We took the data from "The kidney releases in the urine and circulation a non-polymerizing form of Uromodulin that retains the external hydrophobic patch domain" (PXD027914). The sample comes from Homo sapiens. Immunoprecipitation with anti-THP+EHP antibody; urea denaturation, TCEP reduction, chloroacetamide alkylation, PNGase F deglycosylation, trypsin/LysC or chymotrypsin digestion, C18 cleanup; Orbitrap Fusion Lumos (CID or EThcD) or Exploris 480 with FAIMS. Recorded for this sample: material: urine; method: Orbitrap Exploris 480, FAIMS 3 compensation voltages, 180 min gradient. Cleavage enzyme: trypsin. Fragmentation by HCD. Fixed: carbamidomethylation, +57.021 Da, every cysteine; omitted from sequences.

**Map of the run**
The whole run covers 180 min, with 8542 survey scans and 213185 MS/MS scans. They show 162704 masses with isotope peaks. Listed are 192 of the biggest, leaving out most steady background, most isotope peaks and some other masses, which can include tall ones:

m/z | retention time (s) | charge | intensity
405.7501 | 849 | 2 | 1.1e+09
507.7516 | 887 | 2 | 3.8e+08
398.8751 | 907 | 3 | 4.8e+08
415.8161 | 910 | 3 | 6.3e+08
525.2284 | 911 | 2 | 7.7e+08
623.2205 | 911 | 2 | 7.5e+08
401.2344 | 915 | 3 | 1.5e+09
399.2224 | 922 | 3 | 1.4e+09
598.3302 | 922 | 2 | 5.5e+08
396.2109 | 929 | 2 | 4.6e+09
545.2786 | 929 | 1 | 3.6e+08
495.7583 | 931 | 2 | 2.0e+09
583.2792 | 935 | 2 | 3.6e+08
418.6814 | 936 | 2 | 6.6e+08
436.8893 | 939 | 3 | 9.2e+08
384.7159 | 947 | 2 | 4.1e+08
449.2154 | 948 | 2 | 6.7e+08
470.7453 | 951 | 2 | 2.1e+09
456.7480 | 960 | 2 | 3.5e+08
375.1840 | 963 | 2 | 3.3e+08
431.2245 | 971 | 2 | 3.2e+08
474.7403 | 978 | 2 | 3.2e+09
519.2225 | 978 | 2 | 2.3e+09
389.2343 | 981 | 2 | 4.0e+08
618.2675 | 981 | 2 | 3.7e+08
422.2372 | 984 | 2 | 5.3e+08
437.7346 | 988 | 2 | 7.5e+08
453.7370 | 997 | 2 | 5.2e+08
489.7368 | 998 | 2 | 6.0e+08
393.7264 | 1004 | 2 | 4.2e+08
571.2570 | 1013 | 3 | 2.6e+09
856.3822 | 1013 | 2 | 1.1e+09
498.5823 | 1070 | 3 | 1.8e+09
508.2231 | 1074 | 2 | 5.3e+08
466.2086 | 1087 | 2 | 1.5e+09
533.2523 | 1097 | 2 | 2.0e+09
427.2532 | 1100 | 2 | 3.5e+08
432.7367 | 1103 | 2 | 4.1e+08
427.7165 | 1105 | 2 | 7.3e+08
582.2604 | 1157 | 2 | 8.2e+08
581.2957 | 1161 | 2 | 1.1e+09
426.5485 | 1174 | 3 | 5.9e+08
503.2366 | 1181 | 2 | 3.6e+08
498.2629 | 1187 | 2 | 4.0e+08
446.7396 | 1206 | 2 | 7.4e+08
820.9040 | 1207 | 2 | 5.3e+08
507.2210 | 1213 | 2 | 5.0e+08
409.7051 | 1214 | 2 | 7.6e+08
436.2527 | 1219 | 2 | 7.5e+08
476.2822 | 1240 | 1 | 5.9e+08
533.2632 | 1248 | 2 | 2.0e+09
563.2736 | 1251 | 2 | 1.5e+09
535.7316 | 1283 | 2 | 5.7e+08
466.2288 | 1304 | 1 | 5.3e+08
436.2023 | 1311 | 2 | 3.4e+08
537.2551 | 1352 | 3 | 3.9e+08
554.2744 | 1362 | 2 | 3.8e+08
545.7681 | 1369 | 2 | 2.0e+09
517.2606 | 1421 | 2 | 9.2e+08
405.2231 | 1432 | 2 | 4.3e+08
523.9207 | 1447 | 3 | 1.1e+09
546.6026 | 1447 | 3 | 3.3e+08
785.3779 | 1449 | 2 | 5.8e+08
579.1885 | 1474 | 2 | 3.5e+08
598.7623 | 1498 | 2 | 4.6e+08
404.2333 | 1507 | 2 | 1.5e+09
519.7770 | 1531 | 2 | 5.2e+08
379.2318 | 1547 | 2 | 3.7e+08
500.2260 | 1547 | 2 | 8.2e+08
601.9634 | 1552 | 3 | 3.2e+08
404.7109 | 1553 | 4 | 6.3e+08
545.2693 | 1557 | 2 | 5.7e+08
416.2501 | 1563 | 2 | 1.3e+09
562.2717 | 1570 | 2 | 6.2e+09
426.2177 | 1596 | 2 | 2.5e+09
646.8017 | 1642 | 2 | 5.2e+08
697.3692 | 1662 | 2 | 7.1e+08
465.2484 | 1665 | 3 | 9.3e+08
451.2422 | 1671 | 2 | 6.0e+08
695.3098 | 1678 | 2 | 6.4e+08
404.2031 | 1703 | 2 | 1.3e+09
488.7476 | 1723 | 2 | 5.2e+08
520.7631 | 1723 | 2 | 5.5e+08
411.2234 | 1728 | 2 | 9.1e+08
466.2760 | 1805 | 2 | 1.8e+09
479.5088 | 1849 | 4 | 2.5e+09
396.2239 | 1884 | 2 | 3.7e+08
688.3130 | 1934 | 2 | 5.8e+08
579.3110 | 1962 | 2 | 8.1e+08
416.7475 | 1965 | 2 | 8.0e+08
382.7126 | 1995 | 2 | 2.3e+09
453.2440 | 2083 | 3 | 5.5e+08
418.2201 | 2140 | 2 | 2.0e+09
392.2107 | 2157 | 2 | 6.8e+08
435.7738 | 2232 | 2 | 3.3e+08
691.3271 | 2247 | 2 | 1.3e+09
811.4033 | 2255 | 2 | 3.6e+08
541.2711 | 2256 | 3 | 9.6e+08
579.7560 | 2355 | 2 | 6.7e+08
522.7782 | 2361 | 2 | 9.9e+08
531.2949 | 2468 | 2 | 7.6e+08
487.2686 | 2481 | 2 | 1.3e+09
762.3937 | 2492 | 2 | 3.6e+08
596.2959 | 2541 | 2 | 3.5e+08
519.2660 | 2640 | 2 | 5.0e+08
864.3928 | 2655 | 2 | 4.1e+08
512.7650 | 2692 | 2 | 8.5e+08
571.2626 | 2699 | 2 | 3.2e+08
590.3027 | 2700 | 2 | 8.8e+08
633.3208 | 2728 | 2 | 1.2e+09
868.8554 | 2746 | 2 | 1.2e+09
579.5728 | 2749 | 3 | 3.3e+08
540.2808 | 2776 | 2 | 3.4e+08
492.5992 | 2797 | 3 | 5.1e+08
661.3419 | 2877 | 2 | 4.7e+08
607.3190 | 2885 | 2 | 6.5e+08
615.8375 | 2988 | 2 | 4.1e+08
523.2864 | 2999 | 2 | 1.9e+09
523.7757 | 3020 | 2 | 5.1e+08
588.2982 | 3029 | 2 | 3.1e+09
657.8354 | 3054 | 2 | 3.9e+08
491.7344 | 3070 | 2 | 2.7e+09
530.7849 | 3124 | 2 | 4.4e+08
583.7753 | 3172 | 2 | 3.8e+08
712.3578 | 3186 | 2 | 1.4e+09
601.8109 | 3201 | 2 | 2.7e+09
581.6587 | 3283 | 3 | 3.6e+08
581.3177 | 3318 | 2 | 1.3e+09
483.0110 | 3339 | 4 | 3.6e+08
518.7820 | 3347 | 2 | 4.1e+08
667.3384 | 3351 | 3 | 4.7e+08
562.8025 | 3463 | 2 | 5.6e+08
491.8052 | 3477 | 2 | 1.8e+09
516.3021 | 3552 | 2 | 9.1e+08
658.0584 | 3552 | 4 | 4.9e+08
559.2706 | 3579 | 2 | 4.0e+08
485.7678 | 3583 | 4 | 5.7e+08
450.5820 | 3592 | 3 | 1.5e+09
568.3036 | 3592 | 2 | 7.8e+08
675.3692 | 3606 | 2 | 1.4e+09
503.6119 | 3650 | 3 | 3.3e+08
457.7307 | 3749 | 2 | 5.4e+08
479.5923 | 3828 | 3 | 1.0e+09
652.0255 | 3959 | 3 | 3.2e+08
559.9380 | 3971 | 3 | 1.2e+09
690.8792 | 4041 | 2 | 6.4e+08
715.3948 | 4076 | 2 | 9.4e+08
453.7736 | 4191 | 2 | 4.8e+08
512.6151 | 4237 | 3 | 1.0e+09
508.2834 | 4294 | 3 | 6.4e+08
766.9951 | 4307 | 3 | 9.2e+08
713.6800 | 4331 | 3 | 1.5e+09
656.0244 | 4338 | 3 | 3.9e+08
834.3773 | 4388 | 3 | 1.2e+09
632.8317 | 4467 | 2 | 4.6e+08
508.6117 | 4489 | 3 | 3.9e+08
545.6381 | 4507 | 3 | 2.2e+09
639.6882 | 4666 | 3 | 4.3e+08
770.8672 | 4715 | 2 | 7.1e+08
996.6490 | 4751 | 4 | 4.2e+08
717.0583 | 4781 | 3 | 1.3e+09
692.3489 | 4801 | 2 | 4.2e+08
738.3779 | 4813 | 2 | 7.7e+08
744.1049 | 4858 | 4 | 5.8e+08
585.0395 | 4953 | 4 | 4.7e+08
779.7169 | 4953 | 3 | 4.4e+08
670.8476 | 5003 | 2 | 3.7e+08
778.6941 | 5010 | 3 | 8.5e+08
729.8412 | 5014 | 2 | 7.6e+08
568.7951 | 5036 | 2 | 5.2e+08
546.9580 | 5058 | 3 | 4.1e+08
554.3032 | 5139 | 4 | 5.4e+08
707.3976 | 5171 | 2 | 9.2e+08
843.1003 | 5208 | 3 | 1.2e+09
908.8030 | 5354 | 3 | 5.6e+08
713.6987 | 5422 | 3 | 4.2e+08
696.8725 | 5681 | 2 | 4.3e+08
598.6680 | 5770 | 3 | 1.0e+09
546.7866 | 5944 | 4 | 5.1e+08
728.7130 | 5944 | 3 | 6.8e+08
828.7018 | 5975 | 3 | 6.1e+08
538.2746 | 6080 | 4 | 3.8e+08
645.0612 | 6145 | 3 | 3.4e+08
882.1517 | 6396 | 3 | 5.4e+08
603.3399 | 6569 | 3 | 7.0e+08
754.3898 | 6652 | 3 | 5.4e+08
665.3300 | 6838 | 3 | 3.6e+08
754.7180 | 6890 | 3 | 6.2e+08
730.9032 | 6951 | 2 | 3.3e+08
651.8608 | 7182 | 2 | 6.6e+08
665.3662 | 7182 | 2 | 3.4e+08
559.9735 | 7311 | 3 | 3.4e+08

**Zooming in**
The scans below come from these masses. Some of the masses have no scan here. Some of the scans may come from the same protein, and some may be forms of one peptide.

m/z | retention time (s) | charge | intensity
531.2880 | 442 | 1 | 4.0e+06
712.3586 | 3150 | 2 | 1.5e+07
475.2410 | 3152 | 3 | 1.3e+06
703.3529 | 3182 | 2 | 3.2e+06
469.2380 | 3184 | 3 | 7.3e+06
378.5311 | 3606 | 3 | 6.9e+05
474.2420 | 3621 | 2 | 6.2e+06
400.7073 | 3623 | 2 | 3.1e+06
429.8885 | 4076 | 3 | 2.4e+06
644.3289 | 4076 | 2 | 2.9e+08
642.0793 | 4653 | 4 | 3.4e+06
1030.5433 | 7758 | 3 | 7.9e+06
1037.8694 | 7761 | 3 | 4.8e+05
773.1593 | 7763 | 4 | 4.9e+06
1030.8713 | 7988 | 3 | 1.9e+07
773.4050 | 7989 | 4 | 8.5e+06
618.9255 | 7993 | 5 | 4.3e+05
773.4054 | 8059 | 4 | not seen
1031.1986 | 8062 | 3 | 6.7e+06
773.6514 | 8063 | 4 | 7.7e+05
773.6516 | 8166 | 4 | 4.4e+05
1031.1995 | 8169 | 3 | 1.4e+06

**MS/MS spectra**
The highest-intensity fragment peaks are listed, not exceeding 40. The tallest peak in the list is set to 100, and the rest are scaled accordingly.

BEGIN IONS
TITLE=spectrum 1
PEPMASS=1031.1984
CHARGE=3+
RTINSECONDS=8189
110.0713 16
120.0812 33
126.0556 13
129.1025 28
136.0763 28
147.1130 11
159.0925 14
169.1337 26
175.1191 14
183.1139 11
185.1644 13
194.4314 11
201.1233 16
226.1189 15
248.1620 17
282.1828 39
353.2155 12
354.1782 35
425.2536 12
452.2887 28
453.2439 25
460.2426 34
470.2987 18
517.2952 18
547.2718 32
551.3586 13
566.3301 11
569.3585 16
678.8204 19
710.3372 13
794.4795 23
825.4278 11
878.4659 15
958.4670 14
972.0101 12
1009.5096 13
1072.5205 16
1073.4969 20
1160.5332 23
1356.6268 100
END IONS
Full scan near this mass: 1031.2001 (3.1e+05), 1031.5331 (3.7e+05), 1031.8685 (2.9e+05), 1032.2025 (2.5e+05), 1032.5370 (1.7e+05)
Peptide call: VTVLGVATAPQQVLSN[Deamidated]GVPVSN[Deamidated]FTYSPDTK
Reliability: 80%
Runners-up: VTVLGVATAPQQ[Deamidated]VLSNGVPVSN[Deamidated]FTYSPDTK (5%); something else (15%)
The doubt is over which residue is modified.
Protein: Lysosomal alpha-glucosidase (GAA, P10253)
Interpreted peaks, taking the likeliest candidate: immonium F at 120.08, y_1-H2O at 129.10, immonium Y at 136.08, y_1 at 147.11, b_2-H2O at 183.11, b_2 at 201.12, int(PQ) at 226.12, y_2 at 248.16, b_3-H2O at 282.18, int(PQQ) at 354.18, b_5-H2O at 452.29, int(PQQV) at 453.24, y_4 at 460.24, b_5 at 470.30, y_5 at 547.27, b_6-H2O at 551.36, int(PQQVL) at 566.33, b_6 at 569.36, y_12++ at 678.82, y_6 at 710.34, b_9-H2O at 794.48, y_8 at 958.47, y_9 at 1073.50, y_10 at 1160.53, y_12 at 1356.63

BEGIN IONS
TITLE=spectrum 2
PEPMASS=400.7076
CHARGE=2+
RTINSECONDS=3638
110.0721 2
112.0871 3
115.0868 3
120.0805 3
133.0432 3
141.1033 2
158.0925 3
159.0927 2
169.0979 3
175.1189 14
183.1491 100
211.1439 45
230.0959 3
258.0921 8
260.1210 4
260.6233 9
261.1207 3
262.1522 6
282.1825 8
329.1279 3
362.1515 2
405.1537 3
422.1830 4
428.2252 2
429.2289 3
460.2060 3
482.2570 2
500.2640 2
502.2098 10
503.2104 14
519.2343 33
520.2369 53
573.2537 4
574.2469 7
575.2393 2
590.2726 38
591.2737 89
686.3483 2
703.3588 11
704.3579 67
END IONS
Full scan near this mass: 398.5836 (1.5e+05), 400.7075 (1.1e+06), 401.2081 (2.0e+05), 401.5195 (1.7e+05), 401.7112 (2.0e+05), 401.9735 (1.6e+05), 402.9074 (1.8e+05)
Peptide call: PLAPCSR
Reliability: 99%
Protein: Immunoglobulin heavy constant gamma 2 (IGHG2, P01859) (or a close relative)
Interpreted peaks: immonium R-NH3 at 112.09, immonium C(cam) at 133.04, int(AP-CO) at 141.10, y_1-NH3 at 158.09, int(AP) at 169.10, y_1 at 175.12, a_2 at 183.15, b_2 at 211.14, int(PC-CO) at 230.10, int(PC) at 258.09, y_4++ at 260.12, y_2 at 262.15, b_3 at 282.18, int(APC) at 329.13, y_3-NH3 at 405.15, y_3 at 422.18, y_4-NH3 at 502.21, y_4 at 519.23, y_5-NH3 at 573.25, y_5 at 590.27, y_6 at 703.36

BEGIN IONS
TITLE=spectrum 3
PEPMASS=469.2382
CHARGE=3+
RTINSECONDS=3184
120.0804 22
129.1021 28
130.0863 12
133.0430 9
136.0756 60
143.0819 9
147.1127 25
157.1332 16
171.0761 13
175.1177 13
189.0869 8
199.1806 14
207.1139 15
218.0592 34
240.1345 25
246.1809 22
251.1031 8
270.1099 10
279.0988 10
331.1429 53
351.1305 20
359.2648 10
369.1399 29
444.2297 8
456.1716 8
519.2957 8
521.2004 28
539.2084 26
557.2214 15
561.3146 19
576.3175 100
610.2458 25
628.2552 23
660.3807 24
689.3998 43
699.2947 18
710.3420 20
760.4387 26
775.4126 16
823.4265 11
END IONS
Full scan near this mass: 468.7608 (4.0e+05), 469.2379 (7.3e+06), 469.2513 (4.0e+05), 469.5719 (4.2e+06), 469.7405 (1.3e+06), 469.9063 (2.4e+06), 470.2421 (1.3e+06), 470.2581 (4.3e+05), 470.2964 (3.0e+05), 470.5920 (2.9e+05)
Peptide call: STS[Dehydrated]ESTAALGCLVK
Reliability: 35%
Runners-up: STSE[Dehydrated]STAALGCLVK (25%); ST[Dehydrated]SESTAALGCLVK (10%); S[Dehydrated]TSESTAALGCLVK (10%); something else (20%)
The doubt is over which residue is modified.
Protein: Immunoglobulin heavy constant gamma 2 (IGHG2, P01859) (or a close relative), if the peptide is right
Interpreted peaks, taking the likeliest candidate: y_1-H2O at 129.10, y_1-NH3 at 130.09, immonium C(cam) at 133.04, int(AA) at 143.08, y_1 at 147.11, b_2-H2O at 171.08, b_2 at 189.09, int(GC) at 218.06, y_2 at 246.18, int(LGC) at 331.14, y_3 at 359.26, b_4-H2O at 369.14, int(LGCL) at 444.23, b_5-H2O at 456.17, y_4 at 519.30, b_6-H2O at 557.22, y_5 at 576.32, b_7-H2O at 628.26, y_6 at 689.40, b_8-H2O at 699.29, y_7 at 760.44

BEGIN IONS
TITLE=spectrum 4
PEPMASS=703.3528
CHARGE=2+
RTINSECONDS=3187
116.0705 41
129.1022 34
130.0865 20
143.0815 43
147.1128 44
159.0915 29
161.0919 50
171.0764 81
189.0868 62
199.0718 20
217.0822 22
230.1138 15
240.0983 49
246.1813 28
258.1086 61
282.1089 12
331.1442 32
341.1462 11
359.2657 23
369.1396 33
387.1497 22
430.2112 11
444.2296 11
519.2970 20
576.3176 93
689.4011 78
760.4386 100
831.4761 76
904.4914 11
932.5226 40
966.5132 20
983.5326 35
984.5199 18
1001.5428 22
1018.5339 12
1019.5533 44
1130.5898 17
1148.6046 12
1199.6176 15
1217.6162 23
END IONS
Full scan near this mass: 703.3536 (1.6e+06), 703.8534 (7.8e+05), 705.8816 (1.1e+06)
Peptide call: STS[Dehydrated]ESTAALGCLVK
Reliability: 85%
Runners-up: something else (15%)
Protein: Immunoglobulin heavy constant gamma 2 (IGHG2, P01859) (or a close relative)
Interpreted peaks: y_1-H2O at 129.10, y_1-NH3 at 130.09, int(AA) at 143.08, y_1 at 147.11, a_2 at 161.09, b_2-H2O at 171.08, b_2 at 189.09, int(S[Dehydrated]E) at 199.07, int(ES) at 217.08, a_3 at 230.11, b_3-H2O at 240.10, y_2 at 246.18, b_3 at 258.11, int(LGC) at 331.14, y_3 at 359.27, b_4-H2O at 369.14, b_4 at 387.15, int(GCLV) at 430.21, int(LGCL) at 444.23, y_4 at 519.30, y_5 at 576.32, y_6 at 689.40, y_7 at 760.44, y_8 at 831.48, y_9 at 932.52, y_10-H2O at 1001.54, y_10 at 1019.55, y_11-H2O at 1130.59, y_11 at 1148.60, y_12-H2O at 1199.62, y_12 at 1217.62

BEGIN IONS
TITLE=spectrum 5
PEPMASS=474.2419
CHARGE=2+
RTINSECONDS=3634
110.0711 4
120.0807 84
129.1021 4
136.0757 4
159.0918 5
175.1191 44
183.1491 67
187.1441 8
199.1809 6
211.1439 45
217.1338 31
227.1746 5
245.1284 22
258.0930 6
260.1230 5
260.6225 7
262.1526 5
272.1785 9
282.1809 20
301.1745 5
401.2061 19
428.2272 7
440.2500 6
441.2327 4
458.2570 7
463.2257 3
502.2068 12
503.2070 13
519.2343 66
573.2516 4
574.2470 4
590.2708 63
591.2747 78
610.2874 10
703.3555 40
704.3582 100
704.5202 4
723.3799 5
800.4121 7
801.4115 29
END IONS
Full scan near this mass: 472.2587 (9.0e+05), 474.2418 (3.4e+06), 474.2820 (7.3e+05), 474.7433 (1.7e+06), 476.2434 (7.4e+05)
Against scan 2, the neutral mass is about 147.07 Da heavier. Shared peaks include that scan's y_1, y_2, y_4, y_4++, y_5 and y_6.
Peptide call: FPLAPCSR
Reliability: 99%
Protein: Immunoglobulin heavy constant gamma 2 (IGHG2, P01859) (or a close relative)
Interpreted peaks: immonium F at 120.08, y_1 at 175.12, int(PL-CO) at 183.15, int(PL) at 211.14, a_2 at 217.13, b_2 at 245.13, int(PC) at 258.09, y_4++ at 260.12, y_2 at 262.15, int(PLA) at 282.18, y_4-NH3 at 502.21, y_4 at 519.23, y_5 at 590.27, y_6 at 703.36, y_7 at 800.41

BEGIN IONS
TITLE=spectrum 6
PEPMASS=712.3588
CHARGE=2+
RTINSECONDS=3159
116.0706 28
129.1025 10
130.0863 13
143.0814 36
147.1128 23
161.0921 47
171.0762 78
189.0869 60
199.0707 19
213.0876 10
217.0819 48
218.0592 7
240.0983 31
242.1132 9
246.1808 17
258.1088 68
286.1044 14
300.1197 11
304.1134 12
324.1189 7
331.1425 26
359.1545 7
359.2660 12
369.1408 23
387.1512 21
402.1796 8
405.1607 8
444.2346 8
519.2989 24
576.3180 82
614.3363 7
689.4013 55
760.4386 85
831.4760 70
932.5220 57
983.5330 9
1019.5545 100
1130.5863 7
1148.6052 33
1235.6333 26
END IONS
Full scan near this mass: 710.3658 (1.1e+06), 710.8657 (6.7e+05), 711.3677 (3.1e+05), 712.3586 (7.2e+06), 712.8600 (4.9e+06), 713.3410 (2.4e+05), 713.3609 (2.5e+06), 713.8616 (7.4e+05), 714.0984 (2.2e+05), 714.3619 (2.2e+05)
Against scan 4, this peptide measures about 18.01 Da heavier. Recurring here: that scan's y_4, y_5, y_6, y_7, y_8, y_9, y_10 and y_11. Shifted by that mass: that scan's b_4 to 405.16, y_12 to 1235.63.
Peptide call: STSESTAALGCLVK
Reliability: 99%
Protein: Immunoglobulin heavy constant gamma 2 (IGHG2, P01859) (or a close relative)
Interpreted peaks: y_1-H2O at 129.10, y_1-NH3 at 130.09, int(AA) at 143.08, y_1 at 147.11, a_2 at 161.09, b_2-H2O at 171.08, b_2 at 189.09, int(SE-H2O) at 199.07, int(SE) at 217.08, int(GC) at 218.06, y_2 at 246.18, b_3-H2O at 258.11, int(SES-H2O) at 286.10, int(SES) at 304.11, int(LGC) at 331.14, y_3 at 359.27, b_4-H2O at 387.15, int(ALGC) at 402.18, b_4 at 405.16, y_4 at 519.30, y_5 at 576.32, y_6 at 689.40, y_7 at 760.44, y_8 at 831.48, y_9 at 932.52, y_10 at 1019.55, y_11-H2O at 1130.59, y_11 at 1148.61, y_12 at 1235.63

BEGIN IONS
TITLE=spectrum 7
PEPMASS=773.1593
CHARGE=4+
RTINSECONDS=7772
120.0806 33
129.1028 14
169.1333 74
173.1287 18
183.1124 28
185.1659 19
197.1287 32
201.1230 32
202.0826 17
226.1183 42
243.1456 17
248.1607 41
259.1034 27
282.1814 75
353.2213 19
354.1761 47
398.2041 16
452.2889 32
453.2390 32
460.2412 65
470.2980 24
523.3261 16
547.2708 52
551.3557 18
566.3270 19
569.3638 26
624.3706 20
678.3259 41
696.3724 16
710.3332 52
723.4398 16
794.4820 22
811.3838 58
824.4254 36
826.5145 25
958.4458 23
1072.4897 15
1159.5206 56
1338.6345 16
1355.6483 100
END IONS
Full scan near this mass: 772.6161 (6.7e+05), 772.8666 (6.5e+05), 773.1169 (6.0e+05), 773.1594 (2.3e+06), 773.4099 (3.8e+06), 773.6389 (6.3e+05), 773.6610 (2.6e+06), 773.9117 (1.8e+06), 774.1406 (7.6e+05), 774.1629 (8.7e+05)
Peptide call: VTVLGVATAPQQVLSNGVPVSNFTYSPDTK
Reliability: 90%
Protein: Lysosomal alpha-glucosidase (GAA, P10253)
Interpreted peaks: immonium F at 120.08, y_1-H2O at 129.10, int(VP-CO) at 169.13, a_2 at 173.13, b_2-H2O at 183.11, int(VP) at 197.13, b_2 at 201.12, int(SN) at 202.08, int(PQ) at 226.12, y_2 at 248.16, int(SNG) at 259.10, b_3-H2O at 282.18, int(PQQ) at 354.18, int(TAPQ) at 398.20, b_5-H2O at 452.29, y_4 at 460.24, b_5 at 470.30, y_5 at 547.27, b_6-H2O at 551.36, int(PQQVL) at 566.33, b_6 at 569.36, y_12++ at 678.33, y_6 at 710.33, b_8-H2O at 723.44, b_9-H2O at 794.48, y_7 at 811.38, y_8 at 958.45, y_9 at 1072.49, y_10 at 1159.52, y_12-NH3 at 1338.63, y_12 at 1355.65

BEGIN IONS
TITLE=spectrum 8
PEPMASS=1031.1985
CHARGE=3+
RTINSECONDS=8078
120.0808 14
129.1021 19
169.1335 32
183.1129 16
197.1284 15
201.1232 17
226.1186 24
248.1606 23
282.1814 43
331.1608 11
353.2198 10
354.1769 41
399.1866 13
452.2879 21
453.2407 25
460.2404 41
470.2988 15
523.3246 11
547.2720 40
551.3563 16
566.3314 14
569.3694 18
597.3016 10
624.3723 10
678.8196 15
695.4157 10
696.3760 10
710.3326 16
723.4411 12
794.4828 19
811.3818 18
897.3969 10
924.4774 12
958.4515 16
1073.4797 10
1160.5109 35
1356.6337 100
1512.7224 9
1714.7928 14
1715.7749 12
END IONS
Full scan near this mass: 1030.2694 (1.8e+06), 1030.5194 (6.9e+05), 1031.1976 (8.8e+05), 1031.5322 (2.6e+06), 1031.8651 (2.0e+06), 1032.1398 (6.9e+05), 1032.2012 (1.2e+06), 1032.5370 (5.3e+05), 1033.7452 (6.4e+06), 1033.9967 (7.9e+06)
Against scan 7, the neutral mass is about 1.97 Da heavier. The peaks in common include that scan's b_5, b_6, y_2, y_4, y_5, y_6, y_7 and y_8.
Peptide call: VTVLGVATAPQQVLSN[Deamidated]GVPVSN[Deamidated]FTYSPDTK
Reliability: 85%
Runners-up: something else (15%)
Protein: Lysosomal alpha-glucosidase (GAA, P10253)
Interpreted peaks: immonium F at 120.08, y_1-H2O at 129.10, int(VP-CO) at 169.13, b_2-H2O at 183.11, int(VP) at 197.13, b_2 at 201.12, int(PQ) at 226.12, y_2 at 248.16, b_3-H2O at 282.18, int(GVPV) at 353.22, int(PQQ) at 354.18, int(PVSN[Deamidated]) at 399.19, b_5-H2O at 452.29, y_4 at 460.24, b_5 at 470.30, y_5 at 547.27, b_6-H2O at 551.36, int(PQQVL) at 566.33, b_6 at 569.37, y_12++ at 678.82, y_6 at 710.33, b_8-H2O at 723.44, b_9-H2O at 794.48, y_7 at 811.38, y_8 at 958.45, y_9 at 1073.48, y_10 at 1160.51, y_12 at 1356.63, y_14 at 1512.72, y_16 at 1714.79

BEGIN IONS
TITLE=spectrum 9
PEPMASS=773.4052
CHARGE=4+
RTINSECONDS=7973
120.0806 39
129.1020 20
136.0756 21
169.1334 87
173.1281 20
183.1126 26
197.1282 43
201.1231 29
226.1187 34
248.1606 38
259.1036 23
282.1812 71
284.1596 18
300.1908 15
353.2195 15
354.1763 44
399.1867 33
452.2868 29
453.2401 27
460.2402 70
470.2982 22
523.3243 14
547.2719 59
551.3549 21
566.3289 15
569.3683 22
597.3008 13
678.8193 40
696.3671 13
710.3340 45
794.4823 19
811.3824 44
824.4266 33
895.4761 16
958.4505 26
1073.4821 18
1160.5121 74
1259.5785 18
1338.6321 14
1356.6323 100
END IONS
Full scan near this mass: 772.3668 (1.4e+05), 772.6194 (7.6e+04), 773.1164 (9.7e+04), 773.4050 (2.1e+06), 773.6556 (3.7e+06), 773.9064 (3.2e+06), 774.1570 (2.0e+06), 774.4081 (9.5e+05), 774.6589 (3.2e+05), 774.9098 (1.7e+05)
Against scan 8, the neutral mass is about 0.98 Da lighter. Recurring here: that scan's y_5, y_6, y_7, y_8, y_9, y_10, y_12 and y_12++.
Peptide call: VTVLGVATAPQQVLSNGVPVSN[Deamidated]FTYSPDTK
Reliability: 90%
Protein: Lysosomal alpha-glucosidase (GAA, P10253)
Interpreted peaks: immonium F at 120.08, y_1-H2O at 129.10, immonium Y at 136.08, int(VP-CO) at 169.13, a_2 at 173.13, b_2-H2O at 183.11, int(VP) at 197.13, b_2 at 201.12, int(PQ) at 226.12, y_2 at 248.16, int(SNG) at 259.10, b_3-H2O at 282.18, int(PVS) at 284.16, b_3 at 300.19, int(GVPV) at 353.22, int(PQQ) at 354.18, int(PVSN[Deamidated]) at 399.19, b_5-H2O at 452.29, y_4 at 460.24, b_5 at 470.30, y_5 at 547.27, b_6-H2O at 551.35, int(PQQVL) at 566.33, b_6 at 569.37, y_12++ at 678.82, y_6 at 710.33, b_9-H2O at 794.48, y_7 at 811.38, y_8 at 958.45, y_9 at 1073.48, y_10 at 1160.51, y_11 at 1259.58, y_12-H2O at 1338.63, y_12 at 1356.63

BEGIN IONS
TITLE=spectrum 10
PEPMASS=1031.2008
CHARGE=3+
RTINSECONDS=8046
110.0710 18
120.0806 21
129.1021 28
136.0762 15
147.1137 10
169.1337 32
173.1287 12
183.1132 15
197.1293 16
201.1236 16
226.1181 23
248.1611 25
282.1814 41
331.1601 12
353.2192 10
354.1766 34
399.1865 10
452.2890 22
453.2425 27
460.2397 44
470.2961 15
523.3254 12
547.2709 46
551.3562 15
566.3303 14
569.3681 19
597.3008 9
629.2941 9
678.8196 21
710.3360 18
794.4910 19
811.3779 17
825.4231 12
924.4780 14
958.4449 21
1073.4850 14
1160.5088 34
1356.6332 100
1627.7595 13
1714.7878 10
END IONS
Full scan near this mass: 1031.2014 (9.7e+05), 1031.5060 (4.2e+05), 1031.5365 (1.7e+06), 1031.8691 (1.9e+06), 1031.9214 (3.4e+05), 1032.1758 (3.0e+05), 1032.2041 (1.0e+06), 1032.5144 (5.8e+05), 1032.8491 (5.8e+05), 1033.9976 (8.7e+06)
The same precursor as scan 8. Shared peaks include scan 8's y_6, y_7, y_8, y_9, y_10, y_12, y_12++ and y_16.
Peptide call: VTVLGVATAPQQVLSN[Deamidated]GVPVSN[Deamidated]FTYSPDTK
Reliability: 95%
Protein: Lysosomal alpha-glucosidase (GAA, P10253)
Interpreted peaks: immonium F at 120.08, y_1-H2O at 129.10, immonium Y at 136.08, y_1 at 147.11, int(VP-CO) at 169.13, a_2 at 173.13, b_2-H2O at 183.11, int(VP) at 197.13, b_2 at 201.12, int(PQ) at 226.12, y_2 at 248.16, b_3-H2O at 282.18, int(GVPV) at 353.22, int(PQQ) at 354.18, int(PVSN[Deamidated]) at 399.19, b_5-H2O at 452.29, int(PQQV) at 453.24, y_4 at 460.24, b_5 at 470.30, y_5 at 547.27, b_6-H2O at 551.36, int(PQQVL) at 566.33, b_6 at 569.37, y_12++ at 678.82, y_6 at 710.34, b_9-H2O at 794.49, y_7 at 811.38, y_8 at 958.44, y_9 at 1073.49, y_10 at 1160.51, y_12 at 1356.63, y_15 at 1627.76, y_16 at 1714.79

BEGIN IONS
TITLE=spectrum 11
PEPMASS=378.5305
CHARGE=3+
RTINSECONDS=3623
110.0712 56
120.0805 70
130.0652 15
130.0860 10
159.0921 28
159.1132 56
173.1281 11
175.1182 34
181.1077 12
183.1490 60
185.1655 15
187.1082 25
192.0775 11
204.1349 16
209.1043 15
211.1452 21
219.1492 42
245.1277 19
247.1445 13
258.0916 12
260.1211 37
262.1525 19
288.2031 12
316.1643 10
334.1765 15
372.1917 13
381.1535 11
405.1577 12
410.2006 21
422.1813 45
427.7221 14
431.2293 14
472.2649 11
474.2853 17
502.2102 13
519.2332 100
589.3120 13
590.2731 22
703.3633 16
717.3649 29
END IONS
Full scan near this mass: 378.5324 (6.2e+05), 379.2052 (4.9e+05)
Against scan 5, this peptide measures about 186.10 Da heavier. The peaks in common include that scan's y_1, y_2, y_4, y_4++, y_5 and y_6. Moved by the same mass: that scan's b_2 to 431.23 (b_4 here).
Peptide call: SVFPLAPCSR
Reliability: 99%
Protein: Immunoglobulin heavy constant gamma 2 (IGHG2, P01859) (or a close relative)
Interpreted peaks: immonium F at 120.08, a_2 at 159.11, y_1 at 175.12, int(PL-CO) at 183.15, b_2 at 187.11, int(PL) at 211.15, int(VF-CO) at 219.15, y_2-NH3 at 245.13, int(VF) at 247.14, int(PC) at 258.09, y_4++ at 260.12, y_2 at 262.15, b_3-H2O at 316.16, b_3 at 334.18, y_3-NH3 at 405.16, y_3 at 422.18, b_4 at 431.23, y_4-NH3 at 502.21, y_4 at 519.23, y_5 at 590.27, y_6 at 703.36

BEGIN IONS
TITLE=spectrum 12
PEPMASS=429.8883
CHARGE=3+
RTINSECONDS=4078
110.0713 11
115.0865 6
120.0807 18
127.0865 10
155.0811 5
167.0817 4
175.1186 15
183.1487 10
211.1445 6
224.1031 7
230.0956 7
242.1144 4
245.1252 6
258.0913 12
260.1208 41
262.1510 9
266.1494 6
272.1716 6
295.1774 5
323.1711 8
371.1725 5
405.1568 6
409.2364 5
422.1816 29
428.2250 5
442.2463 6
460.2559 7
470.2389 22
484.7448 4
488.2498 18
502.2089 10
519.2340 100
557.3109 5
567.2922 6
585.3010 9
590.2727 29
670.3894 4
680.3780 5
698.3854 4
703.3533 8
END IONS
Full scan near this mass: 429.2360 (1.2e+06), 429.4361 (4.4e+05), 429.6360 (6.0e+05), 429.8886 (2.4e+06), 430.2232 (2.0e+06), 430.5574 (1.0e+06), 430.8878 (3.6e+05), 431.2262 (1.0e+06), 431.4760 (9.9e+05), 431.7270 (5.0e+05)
Relative to scan 11, this peptide measures about 154.07 Da heavier. Shared peaks include that scan's y_1, y_2, y_3, y_4, y_4++, y_5 and y_6. Shifted by that mass: that scan's b_3 to 488.25 (b_5 here), b_4 to 585.30 (b_6 here).
Peptide call: GPSVFPLAPCSR
Reliability: 99%
Protein: Immunoglobulin heavy constant gamma 2 (IGHG2, P01859) (or a close relative)
Interpreted peaks: immonium F at 120.08, a_2 at 127.09, b_2 at 155.08, y_1 at 175.12, int(PL-CO) at 183.15, int(PL) at 211.14, b_3-H2O at 224.10, int(PC-CO) at 230.10, b_3 at 242.11, y_2-NH3 at 245.13, int(PC) at 258.09, y_4++ at 260.12, y_2 at 262.15, b_4-H2O at 323.17, y_3-NH3 at 405.16, y_3 at 422.18, a_5 at 460.26, b_5-H2O at 470.24, b_5 at 488.25, y_4-NH3 at 502.21, y_4 at 519.23, a_6 at 557.31, y_10++ at 567.29, b_6 at 585.30, y_5 at 590.27, a_7 at 670.39, b_7-H2O at 680.38, b_7 at 698.39, y_6 at 703.35

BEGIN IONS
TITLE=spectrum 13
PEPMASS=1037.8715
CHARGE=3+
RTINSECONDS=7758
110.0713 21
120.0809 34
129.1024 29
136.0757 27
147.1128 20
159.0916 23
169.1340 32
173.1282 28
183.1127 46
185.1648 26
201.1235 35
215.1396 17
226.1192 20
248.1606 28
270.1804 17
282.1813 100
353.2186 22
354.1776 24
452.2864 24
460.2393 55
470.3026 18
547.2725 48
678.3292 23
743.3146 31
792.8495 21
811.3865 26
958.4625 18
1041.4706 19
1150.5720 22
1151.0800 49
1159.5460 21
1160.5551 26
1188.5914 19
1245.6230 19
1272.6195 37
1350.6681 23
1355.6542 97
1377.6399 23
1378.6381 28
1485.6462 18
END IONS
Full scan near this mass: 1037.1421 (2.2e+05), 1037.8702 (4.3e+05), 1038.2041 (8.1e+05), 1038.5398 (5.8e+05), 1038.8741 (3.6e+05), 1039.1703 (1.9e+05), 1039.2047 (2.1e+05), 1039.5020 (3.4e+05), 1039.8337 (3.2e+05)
Peptide call: no reliable match

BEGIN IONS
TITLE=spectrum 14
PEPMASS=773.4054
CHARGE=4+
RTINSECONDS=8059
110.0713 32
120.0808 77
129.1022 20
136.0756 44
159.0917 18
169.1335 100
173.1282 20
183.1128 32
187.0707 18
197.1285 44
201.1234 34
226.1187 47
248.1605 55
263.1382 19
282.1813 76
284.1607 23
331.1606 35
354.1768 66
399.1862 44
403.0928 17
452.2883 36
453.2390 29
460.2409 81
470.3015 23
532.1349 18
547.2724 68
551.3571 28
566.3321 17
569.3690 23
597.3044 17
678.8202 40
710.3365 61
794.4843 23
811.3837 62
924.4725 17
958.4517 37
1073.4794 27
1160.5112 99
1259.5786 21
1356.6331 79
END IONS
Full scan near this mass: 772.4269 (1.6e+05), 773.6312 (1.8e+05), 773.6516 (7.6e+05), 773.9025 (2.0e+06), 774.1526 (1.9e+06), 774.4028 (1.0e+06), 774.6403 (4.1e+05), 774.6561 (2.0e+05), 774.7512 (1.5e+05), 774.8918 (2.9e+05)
The same precursor as scan 9. The peaks in common include that scan's y_6, y_7, y_8, y_9, y_10, y_11, y_12 and y_12++.
Peptide call: VTVLGVATAPQQVLSNGVPVSN[Deamidated]FTYSPDTK
Reliability: 90%
Protein: Lysosomal alpha-glucosidase (GAA, P10253)
Interpreted peaks: immonium F at 120.08, y_1-H2O at 129.10, immonium Y at 136.08, int(VP-CO) at 169.13, a_2 at 173.13, b_2-H2O at 183.11, int(VP) at 197.13, b_2 at 201.12, int(PQ) at 226.12, y_2 at 248.16, b_3-H2O at 282.18, int(PVS) at 284.16, int(PQQ) at 354.18, int(PVSN[Deamidated]) at 399.19, b_5-H2O at 452.29, y_4 at 460.24, b_5 at 470.30, y_5 at 547.27, b_6-H2O at 551.36, int(PQQVL) at 566.33, b_6 at 569.37, y_12++ at 678.82, y_6 at 710.34, b_9-H2O at 794.48, y_7 at 811.38, y_8 at 958.45, y_9 at 1073.48, y_10 at 1160.51, y_11 at 1259.58, y_12 at 1356.63

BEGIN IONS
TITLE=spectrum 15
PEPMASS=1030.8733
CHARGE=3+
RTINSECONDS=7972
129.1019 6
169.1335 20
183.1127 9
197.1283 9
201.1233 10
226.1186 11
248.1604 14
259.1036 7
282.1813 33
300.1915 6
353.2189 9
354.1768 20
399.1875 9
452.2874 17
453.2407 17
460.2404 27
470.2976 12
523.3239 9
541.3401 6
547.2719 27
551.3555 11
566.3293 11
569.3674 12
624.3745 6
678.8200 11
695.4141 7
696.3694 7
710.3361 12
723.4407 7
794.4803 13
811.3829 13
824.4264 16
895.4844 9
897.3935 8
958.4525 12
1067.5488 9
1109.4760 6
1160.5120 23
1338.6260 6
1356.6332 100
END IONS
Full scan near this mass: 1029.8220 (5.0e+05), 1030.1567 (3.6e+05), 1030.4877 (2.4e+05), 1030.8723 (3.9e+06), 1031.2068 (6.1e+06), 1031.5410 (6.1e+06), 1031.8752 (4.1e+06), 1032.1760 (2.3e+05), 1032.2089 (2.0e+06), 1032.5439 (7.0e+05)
The same neutral mass as scan 14, at another charge. Shared peaks include that scan's y_4, y_5, y_6, y_7, y_8, y_10, y_12 and y_12++.
Peptide call: VTVLGVATAPQQVLSNGVPVSN[Deamidated]FTYSPDTK
Reliability: 85%
Runners-up: something else (15%)
Protein: Lysosomal alpha-glucosidase (GAA, P10253)
Interpreted peaks: y_1-H2O at 129.10, int(VP-CO) at 169.13, b_2-H2O at 183.11, int(VP) at 197.13, b_2 at 201.12, int(PQ) at 226.12, y_2 at 248.16, int(SNG) at 259.10, b_3-H2O at 282.18, b_3 at 300.19, int(GVPV) at 353.22, int(PQQ) at 354.18, int(PVSN[Deamidated]) at 399.19, b_5-H2O at 452.29, y_4 at 460.24, b_5 at 470.30, y_5 at 547.27, b_6-H2O at 551.36, int(PQQVL) at 566.33, b_6 at 569.37, y_12++ at 678.82, y_6 at 710.34, b_8-H2O at 723.44, b_9-H2O at 794.48, y_7 at 811.38, y_8 at 958.45, y_10 at 1160.51, y_12-H2O at 1338.63, y_12 at 1356.63

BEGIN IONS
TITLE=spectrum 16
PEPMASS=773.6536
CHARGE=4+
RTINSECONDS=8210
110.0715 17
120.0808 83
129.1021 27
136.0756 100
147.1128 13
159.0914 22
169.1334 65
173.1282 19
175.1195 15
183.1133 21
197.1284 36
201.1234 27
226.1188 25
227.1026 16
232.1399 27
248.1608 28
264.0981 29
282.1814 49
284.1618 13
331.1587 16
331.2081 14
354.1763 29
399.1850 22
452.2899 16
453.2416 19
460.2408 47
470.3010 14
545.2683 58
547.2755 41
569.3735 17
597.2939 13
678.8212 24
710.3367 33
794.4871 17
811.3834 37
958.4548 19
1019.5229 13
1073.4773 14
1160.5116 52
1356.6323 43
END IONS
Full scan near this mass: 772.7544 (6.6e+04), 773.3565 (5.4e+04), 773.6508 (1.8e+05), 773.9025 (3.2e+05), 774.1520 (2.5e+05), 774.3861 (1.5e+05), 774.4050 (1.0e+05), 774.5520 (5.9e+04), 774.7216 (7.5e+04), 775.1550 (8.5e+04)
Same neutral mass as scan 10, in a different charge state, but 3 min later. The peaks in common include scan 10's y_5, y_6, y_7, y_8, y_9, y_10, y_12 and y_12++.
Peptide call: VTVLGVATAPQQVLSN[Deamidated]GVPVSN[Deamidated]FTYSPDTK
Reliability: 55%
Runners-up: VTVLGVATAPQQVLSNGVPVSN[Deamidated]FTYSPDTK via the M+1 peak (30%); something else (15%)
Protein: Lysosomal alpha-glucosidase (GAA, P10253)
Interpreted peaks, taking the likeliest candidate: immonium F at 120.08, y_1-H2O at 129.10, immonium Y at 136.08, y_1 at 147.11, int(VP-CO) at 169.13, a_2 at 173.13, b_2-H2O at 183.11, int(VP) at 197.13, b_2 at 201.12, int(PQ) at 226.12, y_2 at 248.16, b_3-H2O at 282.18, int(PVS) at 284.16, int(PQQ) at 354.18, int(PVSN[Deamidated]) at 399.19, b_5-H2O at 452.29, y_4 at 460.24, b_5 at 470.30, y_5 at 547.28, y_12++ at 678.82, y_6 at 710.34, y_7 at 811.38, y_8 at 958.45, y_9 at 1073.48, y_10 at 1160.51, y_12 at 1356.63

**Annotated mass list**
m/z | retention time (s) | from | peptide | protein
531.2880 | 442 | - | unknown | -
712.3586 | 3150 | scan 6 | STSESTAALGCLVK | IGHG2 (or a close relative)
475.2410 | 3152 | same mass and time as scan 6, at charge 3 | STSESTAALGCLVK | IGHG2 (or a close relative)
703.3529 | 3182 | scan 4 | STS[Dehydrated]ESTAALGCLVK | IGHG2 (or a close relative)
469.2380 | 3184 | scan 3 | STS[Dehydrated]ESTAALGCLVK (only a guess) | IGHG2 (or a close relative), if the peptide is right
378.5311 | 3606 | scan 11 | SVFPLAPCSR | IGHG2 (or a close relative)
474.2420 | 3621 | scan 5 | FPLAPCSR | IGHG2 (or a close relative)
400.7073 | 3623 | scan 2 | PLAPCSR | IGHG2 (or a close relative)
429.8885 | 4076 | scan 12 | GPSVFPLAPCSR | IGHG2 (or a close relative)
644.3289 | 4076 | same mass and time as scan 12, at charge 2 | GPSVFPLAPCSR | IGHG2 (or a close relative)
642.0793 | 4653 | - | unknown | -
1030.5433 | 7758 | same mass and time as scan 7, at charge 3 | VTVLGVATAPQQVLSNGVPVSNFTYSPDTK | GAA
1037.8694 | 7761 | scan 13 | unknown | -
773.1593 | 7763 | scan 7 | VTVLGVATAPQQVLSNGVPVSNFTYSPDTK | GAA
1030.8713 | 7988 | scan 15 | VTVLGVATAPQQVLSNGVPVSN[Deamidated]FTYSPDTK | GAA
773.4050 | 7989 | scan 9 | VTVLGVATAPQQVLSNGVPVSN[Deamidated]FTYSPDTK | GAA
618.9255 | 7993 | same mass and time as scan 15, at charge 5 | VTVLGVATAPQQVLSNGVPVSN[Deamidated]FTYSPDTK | GAA
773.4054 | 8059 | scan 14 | VTVLGVATAPQQVLSNGVPVSN[Deamidated]FTYSPDTK | GAA
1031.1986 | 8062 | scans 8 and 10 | VTVLGVATAPQQVLSN[Deamidated]GVPVSN[Deamidated]FTYSPDTK | GAA
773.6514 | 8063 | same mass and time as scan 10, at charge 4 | VTVLGVATAPQQVLSN[Deamidated]GVPVSN[Deamidated]FTYSPDTK | GAA
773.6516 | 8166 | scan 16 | VTVLGVATAPQQVLSN[Deamidated]GVPVSN[Deamidated]FTYSPDTK (modification uncertain) | GAA
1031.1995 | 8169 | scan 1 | VTVLGVATAPQQVLSN[Deamidated]GVPVSN[Deamidated]FTYSPDTK (site uncertain) | GAA

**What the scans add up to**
- Scans 2, 4, 5, 6, 11 and 12: 5 peptides of Immunoglobulin heavy constant gamma 2 (IGHG2, P01859). These scans cover residues 5-30 of its 395 residues. Each could also come from a close relative. Scan 3 may belong here too.